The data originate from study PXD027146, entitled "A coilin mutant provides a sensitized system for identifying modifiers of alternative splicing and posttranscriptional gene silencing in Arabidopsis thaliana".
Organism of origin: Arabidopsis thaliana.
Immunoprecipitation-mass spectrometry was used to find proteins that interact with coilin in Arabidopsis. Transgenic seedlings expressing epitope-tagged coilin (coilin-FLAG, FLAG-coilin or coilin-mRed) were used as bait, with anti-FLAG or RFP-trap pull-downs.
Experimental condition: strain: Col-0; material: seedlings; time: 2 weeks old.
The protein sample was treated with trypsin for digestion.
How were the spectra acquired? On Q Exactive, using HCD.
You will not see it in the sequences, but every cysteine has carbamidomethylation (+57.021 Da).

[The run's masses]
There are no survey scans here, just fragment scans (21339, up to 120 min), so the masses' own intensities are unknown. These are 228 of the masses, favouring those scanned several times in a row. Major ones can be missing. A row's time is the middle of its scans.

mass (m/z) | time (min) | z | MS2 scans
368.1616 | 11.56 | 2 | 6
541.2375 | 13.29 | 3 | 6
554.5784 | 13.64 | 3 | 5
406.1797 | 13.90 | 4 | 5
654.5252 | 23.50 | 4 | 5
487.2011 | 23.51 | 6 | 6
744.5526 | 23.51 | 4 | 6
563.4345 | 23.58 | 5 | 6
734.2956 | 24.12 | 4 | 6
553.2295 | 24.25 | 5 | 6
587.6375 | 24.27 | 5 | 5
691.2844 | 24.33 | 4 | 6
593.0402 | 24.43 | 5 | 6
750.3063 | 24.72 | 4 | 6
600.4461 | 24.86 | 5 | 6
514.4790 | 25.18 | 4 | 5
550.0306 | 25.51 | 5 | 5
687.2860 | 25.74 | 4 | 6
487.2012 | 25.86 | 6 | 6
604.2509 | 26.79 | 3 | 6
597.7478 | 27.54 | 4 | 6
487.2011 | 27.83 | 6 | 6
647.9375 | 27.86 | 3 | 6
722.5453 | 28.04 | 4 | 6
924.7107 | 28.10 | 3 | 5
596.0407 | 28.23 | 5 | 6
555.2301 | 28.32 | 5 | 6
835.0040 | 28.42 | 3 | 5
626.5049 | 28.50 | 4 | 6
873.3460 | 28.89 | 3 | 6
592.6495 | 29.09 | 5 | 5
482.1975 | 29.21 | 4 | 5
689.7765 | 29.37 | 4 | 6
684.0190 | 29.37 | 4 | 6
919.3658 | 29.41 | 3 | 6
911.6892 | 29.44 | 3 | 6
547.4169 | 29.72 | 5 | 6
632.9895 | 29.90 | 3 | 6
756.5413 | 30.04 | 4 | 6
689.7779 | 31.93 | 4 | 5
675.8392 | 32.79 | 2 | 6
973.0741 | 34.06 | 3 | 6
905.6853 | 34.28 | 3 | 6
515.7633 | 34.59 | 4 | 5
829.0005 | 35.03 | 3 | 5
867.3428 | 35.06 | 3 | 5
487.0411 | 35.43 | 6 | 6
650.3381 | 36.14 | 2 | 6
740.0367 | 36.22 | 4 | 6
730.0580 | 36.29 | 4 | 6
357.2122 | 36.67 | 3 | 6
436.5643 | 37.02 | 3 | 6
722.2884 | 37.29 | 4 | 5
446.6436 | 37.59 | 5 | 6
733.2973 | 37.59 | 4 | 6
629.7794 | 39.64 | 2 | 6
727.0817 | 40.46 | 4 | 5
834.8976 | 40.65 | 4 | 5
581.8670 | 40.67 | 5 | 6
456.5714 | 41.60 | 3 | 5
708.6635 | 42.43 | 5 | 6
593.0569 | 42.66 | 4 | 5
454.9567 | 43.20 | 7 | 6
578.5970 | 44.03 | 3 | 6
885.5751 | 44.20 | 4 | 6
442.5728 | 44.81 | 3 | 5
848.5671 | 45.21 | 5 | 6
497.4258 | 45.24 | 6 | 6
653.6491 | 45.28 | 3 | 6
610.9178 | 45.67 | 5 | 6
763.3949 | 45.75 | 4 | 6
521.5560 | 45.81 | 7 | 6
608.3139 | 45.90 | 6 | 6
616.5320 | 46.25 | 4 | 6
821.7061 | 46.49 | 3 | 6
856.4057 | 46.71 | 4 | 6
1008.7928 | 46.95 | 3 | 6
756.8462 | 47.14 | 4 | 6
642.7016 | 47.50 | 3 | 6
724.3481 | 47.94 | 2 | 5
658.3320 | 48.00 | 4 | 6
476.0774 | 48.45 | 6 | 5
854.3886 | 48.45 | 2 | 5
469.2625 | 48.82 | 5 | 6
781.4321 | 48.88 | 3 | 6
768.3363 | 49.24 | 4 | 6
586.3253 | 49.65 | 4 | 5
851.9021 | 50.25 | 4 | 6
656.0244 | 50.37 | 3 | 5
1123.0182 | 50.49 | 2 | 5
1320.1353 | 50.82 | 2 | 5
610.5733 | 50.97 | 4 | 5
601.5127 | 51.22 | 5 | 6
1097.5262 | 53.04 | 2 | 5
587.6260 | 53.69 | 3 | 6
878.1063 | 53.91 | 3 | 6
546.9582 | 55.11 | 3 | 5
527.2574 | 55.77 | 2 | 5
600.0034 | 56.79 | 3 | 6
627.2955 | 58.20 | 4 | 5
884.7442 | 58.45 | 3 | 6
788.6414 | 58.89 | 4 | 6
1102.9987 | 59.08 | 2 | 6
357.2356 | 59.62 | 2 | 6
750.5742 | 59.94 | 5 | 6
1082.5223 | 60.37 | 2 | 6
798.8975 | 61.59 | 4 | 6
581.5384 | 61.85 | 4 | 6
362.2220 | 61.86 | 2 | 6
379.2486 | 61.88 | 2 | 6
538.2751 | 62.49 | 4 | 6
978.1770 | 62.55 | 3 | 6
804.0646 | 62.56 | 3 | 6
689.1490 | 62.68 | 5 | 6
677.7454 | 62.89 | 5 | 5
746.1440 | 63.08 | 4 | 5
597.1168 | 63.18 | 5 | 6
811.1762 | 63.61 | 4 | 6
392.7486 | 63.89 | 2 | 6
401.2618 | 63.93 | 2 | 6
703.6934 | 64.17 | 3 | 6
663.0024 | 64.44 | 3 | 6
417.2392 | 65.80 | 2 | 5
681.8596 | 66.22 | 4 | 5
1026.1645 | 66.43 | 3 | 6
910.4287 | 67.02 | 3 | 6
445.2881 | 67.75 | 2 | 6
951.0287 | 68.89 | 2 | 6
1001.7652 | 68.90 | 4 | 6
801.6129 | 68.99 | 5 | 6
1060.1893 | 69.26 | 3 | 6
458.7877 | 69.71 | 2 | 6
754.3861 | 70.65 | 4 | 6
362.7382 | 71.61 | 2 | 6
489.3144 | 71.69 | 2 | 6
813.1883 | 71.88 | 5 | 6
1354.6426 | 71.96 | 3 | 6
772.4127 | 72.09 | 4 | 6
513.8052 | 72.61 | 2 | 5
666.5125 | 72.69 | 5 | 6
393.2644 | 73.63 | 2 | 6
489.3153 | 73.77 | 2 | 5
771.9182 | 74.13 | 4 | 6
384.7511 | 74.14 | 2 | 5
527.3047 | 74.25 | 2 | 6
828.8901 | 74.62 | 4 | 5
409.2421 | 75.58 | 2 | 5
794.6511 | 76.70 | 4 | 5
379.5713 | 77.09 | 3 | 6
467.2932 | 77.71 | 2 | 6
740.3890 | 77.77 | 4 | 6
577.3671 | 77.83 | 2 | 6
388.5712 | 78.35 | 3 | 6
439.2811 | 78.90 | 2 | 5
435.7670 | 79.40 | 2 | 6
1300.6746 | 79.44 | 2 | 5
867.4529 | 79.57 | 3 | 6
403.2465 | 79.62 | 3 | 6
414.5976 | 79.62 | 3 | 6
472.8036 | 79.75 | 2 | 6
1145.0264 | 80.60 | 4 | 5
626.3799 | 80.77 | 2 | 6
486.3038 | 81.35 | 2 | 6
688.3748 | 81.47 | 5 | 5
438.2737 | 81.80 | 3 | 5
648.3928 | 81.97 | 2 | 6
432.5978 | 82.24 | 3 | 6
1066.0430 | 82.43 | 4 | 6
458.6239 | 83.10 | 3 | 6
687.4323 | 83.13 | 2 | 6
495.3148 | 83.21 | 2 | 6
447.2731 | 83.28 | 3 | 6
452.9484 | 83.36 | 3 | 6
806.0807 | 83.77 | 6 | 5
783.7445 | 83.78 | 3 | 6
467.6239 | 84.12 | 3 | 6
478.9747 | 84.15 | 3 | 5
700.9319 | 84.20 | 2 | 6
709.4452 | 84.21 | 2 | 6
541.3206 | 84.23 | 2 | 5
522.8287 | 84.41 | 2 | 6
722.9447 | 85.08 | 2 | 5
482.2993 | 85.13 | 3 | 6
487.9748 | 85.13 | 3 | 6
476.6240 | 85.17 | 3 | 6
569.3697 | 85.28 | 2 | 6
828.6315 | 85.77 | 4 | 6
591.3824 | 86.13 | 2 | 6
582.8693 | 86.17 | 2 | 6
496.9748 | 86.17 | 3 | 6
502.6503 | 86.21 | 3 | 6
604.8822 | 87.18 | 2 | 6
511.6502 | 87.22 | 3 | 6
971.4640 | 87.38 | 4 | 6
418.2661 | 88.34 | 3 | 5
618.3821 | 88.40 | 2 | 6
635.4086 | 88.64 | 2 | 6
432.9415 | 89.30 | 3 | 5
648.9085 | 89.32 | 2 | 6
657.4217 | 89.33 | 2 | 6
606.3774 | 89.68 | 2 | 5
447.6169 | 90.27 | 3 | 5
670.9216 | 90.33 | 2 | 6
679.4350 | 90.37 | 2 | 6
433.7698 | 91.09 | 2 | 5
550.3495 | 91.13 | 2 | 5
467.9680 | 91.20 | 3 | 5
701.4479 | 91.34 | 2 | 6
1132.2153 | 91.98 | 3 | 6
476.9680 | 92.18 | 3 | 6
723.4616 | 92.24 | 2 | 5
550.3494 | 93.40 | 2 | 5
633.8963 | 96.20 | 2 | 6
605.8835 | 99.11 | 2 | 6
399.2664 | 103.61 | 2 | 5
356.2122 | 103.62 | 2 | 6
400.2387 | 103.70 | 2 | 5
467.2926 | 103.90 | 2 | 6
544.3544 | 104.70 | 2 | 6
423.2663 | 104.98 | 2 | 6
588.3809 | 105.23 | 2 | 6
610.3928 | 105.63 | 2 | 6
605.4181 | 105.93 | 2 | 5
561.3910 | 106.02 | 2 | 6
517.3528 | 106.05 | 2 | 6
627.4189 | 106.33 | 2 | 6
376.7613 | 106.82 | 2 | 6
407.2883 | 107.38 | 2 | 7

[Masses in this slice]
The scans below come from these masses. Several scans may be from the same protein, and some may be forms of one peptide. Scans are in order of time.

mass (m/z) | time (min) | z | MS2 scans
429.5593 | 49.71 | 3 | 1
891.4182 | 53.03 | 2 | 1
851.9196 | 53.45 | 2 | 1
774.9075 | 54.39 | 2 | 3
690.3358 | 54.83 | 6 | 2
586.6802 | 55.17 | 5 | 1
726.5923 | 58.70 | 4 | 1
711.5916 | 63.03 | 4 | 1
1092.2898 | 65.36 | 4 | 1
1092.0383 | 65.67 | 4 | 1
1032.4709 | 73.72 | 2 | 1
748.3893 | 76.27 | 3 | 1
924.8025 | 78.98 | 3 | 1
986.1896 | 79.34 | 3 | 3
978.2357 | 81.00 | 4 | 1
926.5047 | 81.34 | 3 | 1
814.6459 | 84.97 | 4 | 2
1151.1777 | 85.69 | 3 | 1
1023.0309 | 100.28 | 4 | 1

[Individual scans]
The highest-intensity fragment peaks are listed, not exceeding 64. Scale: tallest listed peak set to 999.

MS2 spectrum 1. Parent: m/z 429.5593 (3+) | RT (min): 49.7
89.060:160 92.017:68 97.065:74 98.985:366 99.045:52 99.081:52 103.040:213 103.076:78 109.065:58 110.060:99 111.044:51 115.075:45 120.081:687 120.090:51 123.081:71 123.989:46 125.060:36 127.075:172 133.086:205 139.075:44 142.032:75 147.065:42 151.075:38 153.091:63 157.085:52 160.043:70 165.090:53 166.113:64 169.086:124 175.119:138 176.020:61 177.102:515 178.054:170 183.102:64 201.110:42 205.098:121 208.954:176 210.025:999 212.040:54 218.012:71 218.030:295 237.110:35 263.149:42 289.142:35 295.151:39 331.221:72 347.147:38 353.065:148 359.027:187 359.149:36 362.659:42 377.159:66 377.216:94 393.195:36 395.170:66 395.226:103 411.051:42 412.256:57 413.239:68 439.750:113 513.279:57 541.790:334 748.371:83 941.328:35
Assignments: imm F = 120.081, a2 = 177.102, y9 2+ = 541.790, y1 = 175.119, b2 = 205.098, y7 2+ = 439.750, y6-NH3 = 748.371, y2 = 331.221, y2 2+ = 166.113, y8 2+ = 513.279
Candidate sequences:
* GFGFITFADRR	secure
Source protein: Glycine-rich RNA-binding protein RZ1C (RZ1C, Q8RWN5)

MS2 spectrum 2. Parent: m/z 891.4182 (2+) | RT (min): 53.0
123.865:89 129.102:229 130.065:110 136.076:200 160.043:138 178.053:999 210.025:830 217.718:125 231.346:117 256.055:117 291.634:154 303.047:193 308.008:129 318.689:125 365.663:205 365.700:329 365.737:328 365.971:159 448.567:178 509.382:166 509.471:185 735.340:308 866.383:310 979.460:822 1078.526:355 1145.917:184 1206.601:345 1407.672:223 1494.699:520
Assignments: y8 = 979.460, y13 = 1494.699, y9 = 1078.526, y10 = 1206.601, y7 = 866.383, y6 = 735.340, y12 = 1407.672
Candidate sequences:
* WTSSNQVLMEVACTR	secure
Source protein: Annexin D1 (ANN1, Q9SYT0)

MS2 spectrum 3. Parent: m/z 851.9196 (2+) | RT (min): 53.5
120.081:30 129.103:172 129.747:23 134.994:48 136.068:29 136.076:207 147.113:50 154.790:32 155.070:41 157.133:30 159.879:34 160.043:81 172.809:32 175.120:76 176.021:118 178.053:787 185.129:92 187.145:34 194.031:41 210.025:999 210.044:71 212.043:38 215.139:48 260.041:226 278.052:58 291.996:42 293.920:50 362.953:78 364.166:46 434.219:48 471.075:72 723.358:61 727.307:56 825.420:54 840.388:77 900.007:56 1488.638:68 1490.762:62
Assignments: imm Y = 136.076, y1-H2O = 129.103, b2 = 185.129, y7 = 840.388, y6 = 727.307, y1 = 147.113, y3 = 364.166, a2 = 157.133
Candidate sequences:
* IALTTAEYLAYECGK	probable
Source protein: V-type proton ATPase subunit B3 (VHA-B3, Q8W4E2) (or a close relative)

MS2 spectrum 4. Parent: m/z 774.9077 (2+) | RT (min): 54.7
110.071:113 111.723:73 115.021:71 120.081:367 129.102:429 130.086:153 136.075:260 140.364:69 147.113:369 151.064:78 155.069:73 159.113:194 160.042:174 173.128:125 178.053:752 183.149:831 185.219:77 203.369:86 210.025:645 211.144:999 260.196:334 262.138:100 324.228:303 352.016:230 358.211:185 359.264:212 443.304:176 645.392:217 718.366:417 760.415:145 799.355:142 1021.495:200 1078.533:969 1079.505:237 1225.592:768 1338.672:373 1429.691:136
Assignments: b2 = 211.144, a2 = 183.149, y11 = 1225.592, y1-H2O = 129.102, y13 2+ = 718.366, y12 = 1338.672, y1 = 147.113, imm F = 120.081, y2 = 260.196, b3 = 324.228, y6 = 645.392, y3 = 359.264, y9 = 1021.495, PLF internal = 358.211, y1-NH3 = 130.086, y7 = 760.415
Candidate sequences:
* LPLFGCTDSAQVLK	secure
Source protein: Ribulose bisphosphate carboxylase small subunit 2B, chloroplastic (RBCS-2B, P10797) (or a close relative)

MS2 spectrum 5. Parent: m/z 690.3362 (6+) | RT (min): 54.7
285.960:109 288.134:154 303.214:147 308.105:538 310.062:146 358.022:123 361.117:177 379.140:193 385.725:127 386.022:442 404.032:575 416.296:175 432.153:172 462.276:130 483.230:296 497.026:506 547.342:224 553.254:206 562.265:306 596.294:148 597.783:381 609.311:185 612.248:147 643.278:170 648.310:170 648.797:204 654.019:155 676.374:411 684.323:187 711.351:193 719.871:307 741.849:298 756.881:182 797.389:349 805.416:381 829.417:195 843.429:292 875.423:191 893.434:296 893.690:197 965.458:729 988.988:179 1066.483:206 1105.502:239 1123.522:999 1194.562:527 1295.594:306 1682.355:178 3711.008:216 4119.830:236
Assignments: nothing assigned
Candidate sequences: none found

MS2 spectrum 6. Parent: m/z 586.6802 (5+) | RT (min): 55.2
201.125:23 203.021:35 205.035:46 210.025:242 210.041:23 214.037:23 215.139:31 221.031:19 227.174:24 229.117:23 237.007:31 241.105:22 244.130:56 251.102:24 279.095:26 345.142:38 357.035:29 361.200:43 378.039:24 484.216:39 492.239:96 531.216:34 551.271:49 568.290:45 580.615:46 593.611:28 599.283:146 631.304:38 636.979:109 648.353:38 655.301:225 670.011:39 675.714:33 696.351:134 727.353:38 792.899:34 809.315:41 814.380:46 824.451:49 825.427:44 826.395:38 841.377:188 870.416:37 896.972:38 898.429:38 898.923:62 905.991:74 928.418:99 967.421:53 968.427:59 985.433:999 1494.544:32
Assignments: y16 3+ = 599.283, y5 = 696.351, y17 3+ = 636.979, y16 2+ isotope = 898.923, y6 = 824.451, y14 3+ = 551.271, y9 2+ = 568.290, b6 = 809.315, y18 3+ = 670.011, b3 = 345.142, y14 2+ = 826.395, y16 2+ = 898.429, b4 = 531.216
Candidate sequences:
* TDQWYDLVLGSSAKDDSSHKFCTLR	probable
Source protein: hypothetical protein (At1g71080, A0A178WMK6)
Probably co-isolated: SVGSWYMWR (2+, m/z 586.27): b3 = 244.130, y2 = 361.200, y3 = 492.239, y4 = 655.301, y6 = 928.418, y7 = 985.433

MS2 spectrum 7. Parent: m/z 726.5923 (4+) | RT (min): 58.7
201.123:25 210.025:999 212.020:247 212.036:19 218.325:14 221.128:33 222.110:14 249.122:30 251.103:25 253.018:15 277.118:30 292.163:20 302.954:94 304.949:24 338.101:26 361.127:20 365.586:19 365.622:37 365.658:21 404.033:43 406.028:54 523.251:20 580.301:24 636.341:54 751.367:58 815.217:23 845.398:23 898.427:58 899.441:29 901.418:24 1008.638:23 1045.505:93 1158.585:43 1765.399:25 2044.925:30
Assignments: y8 = 1045.505, y6 = 751.367, y7 = 898.427, y5 = 636.341, y9 = 1158.585, b2 = 201.123, y23 3+ = 901.418, y8 2+ = 523.251
Candidate sequences:
* VTFEGSSEDYKESDAVLFFDGEKFR picked at isotope +1	probable
Source protein: hypothetical protein (At1g71080, A0A178WMK6)

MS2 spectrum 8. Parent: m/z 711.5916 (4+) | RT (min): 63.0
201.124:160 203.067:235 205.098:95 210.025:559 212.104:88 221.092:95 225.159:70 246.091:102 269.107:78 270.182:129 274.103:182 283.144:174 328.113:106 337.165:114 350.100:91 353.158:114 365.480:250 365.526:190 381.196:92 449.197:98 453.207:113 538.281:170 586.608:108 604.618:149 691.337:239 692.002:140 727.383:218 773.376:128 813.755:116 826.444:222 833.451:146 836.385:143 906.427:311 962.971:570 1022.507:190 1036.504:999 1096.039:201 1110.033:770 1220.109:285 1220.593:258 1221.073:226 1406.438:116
Assignments: b19 2+ = 1036.504, b20 2+ = 1110.033, b18 2+ = 962.971, b17 2+ = 906.427, b19 3+ = 691.337, DS internal = 203.067, y3-H2O = 274.103, b5 = 538.281, b17 3+ = 604.618, b9-H2O = 833.451, b3 = 270.182, YG internal = 221.092, MH internal = 269.107
Candidate sequences:
* GLVMHGGKAPTNDRFDDLFFYGIDSA	uncertain
Source protein: Thiohydroximate-O-sulfate sulfur/sulfate-lyase (nitrile-forming) NSP1 (NSP1, Q9SDM9) (or a close relative), if the peptide is right

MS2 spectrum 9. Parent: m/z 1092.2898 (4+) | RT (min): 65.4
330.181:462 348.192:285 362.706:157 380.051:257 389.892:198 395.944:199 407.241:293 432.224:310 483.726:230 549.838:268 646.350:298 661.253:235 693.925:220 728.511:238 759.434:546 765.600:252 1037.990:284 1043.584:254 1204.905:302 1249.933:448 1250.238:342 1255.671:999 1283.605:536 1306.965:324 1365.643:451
Assignments: y12 = 1255.671, y7 = 759.434, b3-H2O = 330.181, y33 3+ = 1249.933, y4 = 432.224, y6 = 646.350, b3 = 348.192, y10 = 1043.584
Candidate sequences:
* LSFVAVDYEQEMETSKTSSSIEKNYELPDGQVITIGAER picked at isotope +2	uncertain
Source protein: Actin-2 (ACT2, Q96292) (or a close relative), if the peptide is right

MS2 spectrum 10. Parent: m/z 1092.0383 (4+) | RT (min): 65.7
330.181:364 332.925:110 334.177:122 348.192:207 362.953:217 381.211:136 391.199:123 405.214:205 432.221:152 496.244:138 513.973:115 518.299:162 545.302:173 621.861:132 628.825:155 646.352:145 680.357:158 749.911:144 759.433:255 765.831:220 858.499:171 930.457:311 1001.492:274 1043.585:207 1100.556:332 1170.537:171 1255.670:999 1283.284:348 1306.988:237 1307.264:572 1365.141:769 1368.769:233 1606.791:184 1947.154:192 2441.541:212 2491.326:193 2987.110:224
Assignments: y12 = 1255.670, b3-H2O = 330.181, y7 = 759.433, y13 = 1368.769, y10 = 1043.585, b3 = 348.192, SFVA internal = 405.214, y29 2+ = 1606.791, y5 = 545.302, y8 = 858.499, b5 = 518.299, y4 = 432.221, y6 = 646.352, SFV internal = 334.177
Candidate sequences:
* LSFVAVDYEQEMETSKTSSSIEKNYELPDGQVITIGAER picked at isotope +1	probable
Source protein: Actin-2 (ACT2, Q96292) (or a close relative)

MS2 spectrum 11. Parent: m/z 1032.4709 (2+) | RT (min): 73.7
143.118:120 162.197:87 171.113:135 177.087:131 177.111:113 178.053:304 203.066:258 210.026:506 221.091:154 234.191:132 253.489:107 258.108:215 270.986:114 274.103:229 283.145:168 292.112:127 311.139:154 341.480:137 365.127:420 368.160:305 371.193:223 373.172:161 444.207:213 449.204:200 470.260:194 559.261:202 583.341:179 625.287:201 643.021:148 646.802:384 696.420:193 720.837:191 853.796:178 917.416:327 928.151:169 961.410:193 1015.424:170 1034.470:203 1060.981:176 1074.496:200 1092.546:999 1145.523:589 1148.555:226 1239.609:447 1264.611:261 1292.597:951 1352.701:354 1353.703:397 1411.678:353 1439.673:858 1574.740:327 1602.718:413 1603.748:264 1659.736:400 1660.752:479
Assignments: b11 = 1292.597, b12 = 1439.673, b10 = 1145.523, b14 isotope = 1660.752, b13 = 1602.718, b14 = 1659.736, b11 2+ = 646.802, b8 = 917.416, a13 = 1574.740, FYG internal = 368.160, y3-H2O = 274.103, y5-H2O = 444.207, y6 = 625.287, YGID internal = 449.204, b9-NH3 = 1015.424, GIDS internal = 373.172, y2 = 177.087, y3 = 292.112
Candidate sequences:
* APTNDRFDDLFFYGIDSA	probable
Source protein: Thiohydroximate-O-sulfate sulfur/sulfate-lyase (nitrile-forming) NSP1 (NSP1, Q9SDM9) (or a close relative)

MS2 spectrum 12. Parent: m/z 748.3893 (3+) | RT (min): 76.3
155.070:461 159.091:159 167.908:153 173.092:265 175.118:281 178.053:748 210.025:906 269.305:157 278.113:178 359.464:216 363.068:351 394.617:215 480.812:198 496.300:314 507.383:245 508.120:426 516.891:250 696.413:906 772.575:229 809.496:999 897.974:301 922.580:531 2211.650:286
Assignments: y7 = 809.496, y6 = 696.413, y8 = 922.580, y4 = 496.300, y16 2+ = 897.974, y1 = 175.118, b2 = 173.092, imm W = 159.091
Candidate sequences:
* TAFEGWGTNEDLIISILAHR	probable
Source protein: Annexin D1 (ANN1, Q9SYT0)

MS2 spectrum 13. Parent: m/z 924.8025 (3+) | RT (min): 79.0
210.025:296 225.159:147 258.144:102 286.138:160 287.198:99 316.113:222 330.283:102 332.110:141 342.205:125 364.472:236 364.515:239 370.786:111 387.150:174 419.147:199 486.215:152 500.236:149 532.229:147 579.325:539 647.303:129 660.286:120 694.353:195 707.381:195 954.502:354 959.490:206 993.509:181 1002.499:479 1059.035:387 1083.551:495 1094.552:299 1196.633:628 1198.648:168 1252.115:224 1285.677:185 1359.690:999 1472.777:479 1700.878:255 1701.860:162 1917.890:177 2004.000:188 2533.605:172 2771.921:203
Assignments: y10 = 1359.690, y9 = 1196.633, y4 = 579.325, y8 = 1083.551, y16 2+ = 1002.499, y11 = 1472.777, y17 2+ = 1059.035, y7 = 954.502, y18 2+ = 1094.552, y13 = 1700.878, y21 2+ = 1252.115, GEE internal = 316.113, y5 = 694.353, y16 = 2004.000, y16-H2O 2+ = 993.509, GEEA internal = 387.150, VGE internal = 286.138, SED internal = 332.110
Candidate sequences:
* AVVGEEALSSEDLLYLEFLDKFER	secure
Source protein: V-type proton ATPase subunit B3 (VHA-B3, Q8W4E2) (or a close relative)

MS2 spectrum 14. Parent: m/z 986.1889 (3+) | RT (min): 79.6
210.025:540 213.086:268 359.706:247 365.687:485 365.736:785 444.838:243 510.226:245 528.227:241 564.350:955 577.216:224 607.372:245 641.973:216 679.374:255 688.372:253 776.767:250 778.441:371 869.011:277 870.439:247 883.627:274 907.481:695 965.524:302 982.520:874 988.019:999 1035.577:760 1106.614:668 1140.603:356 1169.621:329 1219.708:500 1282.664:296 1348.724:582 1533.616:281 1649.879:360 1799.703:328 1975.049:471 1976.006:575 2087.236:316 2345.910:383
Assignments: y17 2+ = 988.019, y4 = 564.350, b8 = 982.520, y8 = 1035.577, y7 = 907.481, y9 = 1106.614, y11 = 1348.724, y10 = 1219.708, y17 = 1975.049, y6 = 778.441, y14 = 1649.879, y20 2+ = 1169.621, PD internal = 213.086, y5 = 679.374, b6-H2O = 688.372, PDLSD internal = 528.227
Candidate sequences:
* KFETLSYLPDLSDVELAKEVDYLLR	probable
Source protein: Ribulose bisphosphate carboxylase small subunit 2B, chloroplastic (RBCS-2B, P10797) (or a close relative)

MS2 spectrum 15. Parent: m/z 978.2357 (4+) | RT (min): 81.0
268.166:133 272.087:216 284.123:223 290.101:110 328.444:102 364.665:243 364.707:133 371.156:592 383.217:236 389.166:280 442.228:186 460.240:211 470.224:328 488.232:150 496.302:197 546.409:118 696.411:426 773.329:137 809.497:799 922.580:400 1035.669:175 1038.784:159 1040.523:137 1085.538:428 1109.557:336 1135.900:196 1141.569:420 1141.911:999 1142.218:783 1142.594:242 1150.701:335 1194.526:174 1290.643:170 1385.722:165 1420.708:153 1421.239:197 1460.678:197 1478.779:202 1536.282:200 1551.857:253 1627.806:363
Compared with scan 12, the neutral mass is about 1666.77 Da heavier. Recurring here: that scan's y4, y6, y7 and y8.
Assignments: y31 3+ isotope = 1141.911, y7 = 809.497, b4-H2O = 371.156, y29 3+ = 1085.538, y6 = 696.411, y31 3+ = 1141.569, y8 = 922.580, y29 2+ = 1627.806, y10 = 1150.701, b5-H2O = 470.224, b4 = 389.166, y14 = 1551.857, y3 = 383.217, b3-H2O = 284.123, a5 = 460.240, y4 = 496.302, AEQL internal = 442.228, y9 = 1035.669, b5 = 488.232, VPA internal = 268.166
Candidate sequences:
* VSDSVPAPSDDAEQLRTAFEGWGTNEDLIISILAHR	probable
Source protein: Annexin D1 (ANN1, Q9SYT0)

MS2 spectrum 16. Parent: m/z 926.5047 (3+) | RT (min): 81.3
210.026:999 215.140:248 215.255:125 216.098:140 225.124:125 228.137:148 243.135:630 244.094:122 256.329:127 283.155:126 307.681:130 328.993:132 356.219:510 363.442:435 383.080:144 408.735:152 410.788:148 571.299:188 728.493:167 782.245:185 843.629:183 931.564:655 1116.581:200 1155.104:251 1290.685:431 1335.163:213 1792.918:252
Assignments: y8 = 931.564, b2 = 243.135, b3 = 356.219, y15-NH3 = 1792.918, y19 2+ = 1155.104, a2 = 215.140, IN internal = 228.137, NE-CO internal = 216.098, b2-H2O = 225.124, NE internal = 244.094
Candidate sequences:
* ELLIWVTINEIYTEEPPTKITFK	uncertain
Source protein: hypothetical protein (AT9943_LOCUS759, A0A5S9TFP6), if the peptide is right

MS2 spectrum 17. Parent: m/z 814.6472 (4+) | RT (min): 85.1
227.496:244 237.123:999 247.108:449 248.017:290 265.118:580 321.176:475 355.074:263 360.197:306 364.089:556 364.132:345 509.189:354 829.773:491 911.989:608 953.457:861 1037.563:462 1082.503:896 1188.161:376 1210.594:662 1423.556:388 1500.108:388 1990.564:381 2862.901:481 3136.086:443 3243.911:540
Assignments: a2 = 237.123, y10 = 1082.503, y9 = 953.457, y11 = 1210.594, y17 2+ = 911.989, b2 = 265.118, y23 3+ = 829.773, y3 = 321.176, b2-H2O = 247.108, b4 = 509.189
Candidate sequences:
* YTEDMELDDAIHTAILTLKEGFEGEISSK	probable
Source protein: Proteasome subunit alpha type-2-A (PAB1, O23708) (or a close relative)

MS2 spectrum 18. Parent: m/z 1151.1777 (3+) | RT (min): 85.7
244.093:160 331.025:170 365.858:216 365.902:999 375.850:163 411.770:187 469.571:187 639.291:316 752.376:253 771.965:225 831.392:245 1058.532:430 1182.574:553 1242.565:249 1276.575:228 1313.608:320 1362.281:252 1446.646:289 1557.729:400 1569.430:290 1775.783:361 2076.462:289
Assignments: y10 = 1182.574, b9 = 1058.532, y11 = 1313.608, y5 = 639.291, b13 = 1446.646, y6 = 752.376, b7 = 831.392
Candidate sequences:
* SDFREPVNIGSDEMVSMNEMAEMVLSFEEK picked at isotope +1	uncertain
Source protein: GDP-mannose 3,5-epimerase (At5g28840, Q93VR3), if the peptide is right

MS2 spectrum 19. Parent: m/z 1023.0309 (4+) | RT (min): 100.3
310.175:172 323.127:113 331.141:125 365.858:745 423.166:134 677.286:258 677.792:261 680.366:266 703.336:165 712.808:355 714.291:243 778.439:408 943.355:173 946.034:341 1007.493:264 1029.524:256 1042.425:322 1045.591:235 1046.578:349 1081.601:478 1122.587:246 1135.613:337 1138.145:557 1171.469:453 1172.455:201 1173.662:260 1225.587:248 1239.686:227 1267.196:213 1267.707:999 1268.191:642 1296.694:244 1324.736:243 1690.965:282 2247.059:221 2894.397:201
Assignments: y24 2+ = 1267.707, y21 2+ = 1138.145, y20 2+ = 1081.601, b9 = 1171.469, y7 = 778.439, y17 2+ = 946.034, y10 = 1135.613, b8 = 1042.425, y15 = 1690.965, y22 2+ = 1173.662, b5 = 714.291, b7 = 943.355, b3 = 423.166
Candidate sequences:
* YMQQYNDVELSALGMAIATVVTVTEILKNN[Deamidated]GFAVEKK	probable
Source protein: Uncharacterized protein At2g34160 (At2g34160, O22969)

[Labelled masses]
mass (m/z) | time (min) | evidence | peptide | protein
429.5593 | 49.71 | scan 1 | GFGFITFADRR | RZ1C
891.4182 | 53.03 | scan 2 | WTSSNQVLMEVACTR | ANN1
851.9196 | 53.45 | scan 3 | IALTTAEYLAYECGK | VHA-B3 (or a close relative)
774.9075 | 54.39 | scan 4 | LPLFGCTDSAQVLK | RBCS-2B (or a close relative)
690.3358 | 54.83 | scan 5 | unknown | -
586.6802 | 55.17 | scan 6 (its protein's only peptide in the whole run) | TDQWYDLVLGSSAKDDSSHKFCTLR | hypothetical protein (A0A178WMK6) (rests on one peptide)
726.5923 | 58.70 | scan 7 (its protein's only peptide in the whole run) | VTFEGSSEDYKESDAVLFFDGEKFR picked at isotope +1 | hypothetical protein (A0A178WMK6) (rests on one peptide)
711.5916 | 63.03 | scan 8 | GLVMHGGKAPTNDRFDDLFFYGIDSA (uncertain) | NSP1 (or a close relative), if the peptide is right
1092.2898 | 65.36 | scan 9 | LSFVAVDYEQEMETSKTSSSIEKNYELPDGQVITIGAER picked at isotope +2 (uncertain) | ACT2 (or a close relative), if the peptide is right
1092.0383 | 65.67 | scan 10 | LSFVAVDYEQEMETSKTSSSIEKNYELPDGQVITIGAER picked at isotope +1 | ACT2 (or a close relative)
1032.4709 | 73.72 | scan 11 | APTNDRFDDLFFYGIDSA | NSP1 (or a close relative)
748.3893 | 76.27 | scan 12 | TAFEGWGTNEDLIISILAHR | ANN1
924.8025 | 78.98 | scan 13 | AVVGEEALSSEDLLYLEFLDKFER | VHA-B3 (or a close relative)
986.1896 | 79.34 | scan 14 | KFETLSYLPDLSDVELAKEVDYLLR | RBCS-2B (or a close relative)
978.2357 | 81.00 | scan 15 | VSDSVPAPSDDAEQLRTAFEGWGTNEDLIISILAHR | ANN1
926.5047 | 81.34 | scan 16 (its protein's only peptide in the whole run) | ELLIWVTINEIYTEEPPTKITFK (uncertain) | hypothetical protein (A0A5S9TFP6), if the peptide is right (rests on one peptide)
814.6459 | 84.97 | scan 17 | YTEDMELDDAIHTAILTLKEGFEGEISSK | PAB1 (or a close relative)
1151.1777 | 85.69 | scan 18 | SDFREPVNIGSDEMVSMNEMAEMVLSFEEK picked at isotope +1 (uncertain) | At5g28840, if the peptide is right
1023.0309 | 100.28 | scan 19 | YMQQYNDVELSALGMAIATVVTVTEILKNN[Deamidated]GFAVEKK | At2g34160

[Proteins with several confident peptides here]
- Scans 2, 12 and 15: 3 peptides of Annexin D1 (ANN1, Q9SYT0). These scans cover residues 6-41 and 99-113 of its 317 residues.
- Scans 3 and 13: 2 peptides of V-type proton ATPase subunit B3 (VHA-B3, Q8W4E2). These scans cover residues 254-268 and 414-437 of its 487 residues. Each could also come from a close relative.
- Scans 4 and 14: 2 peptides of Ribulose bisphosphate carboxylase small subunit 2B, chloroplastic (RBCS-2B, P10797). These scans cover residues 66-90 and 127-140 of its 181 residues. Each could also come from a close relative.
- Scans 6 and 7: 2 peptides of hypothetical protein (At1g71080, A0A178WMK6). These scans cover residues 15-39 and 77-101 of its 326 residues.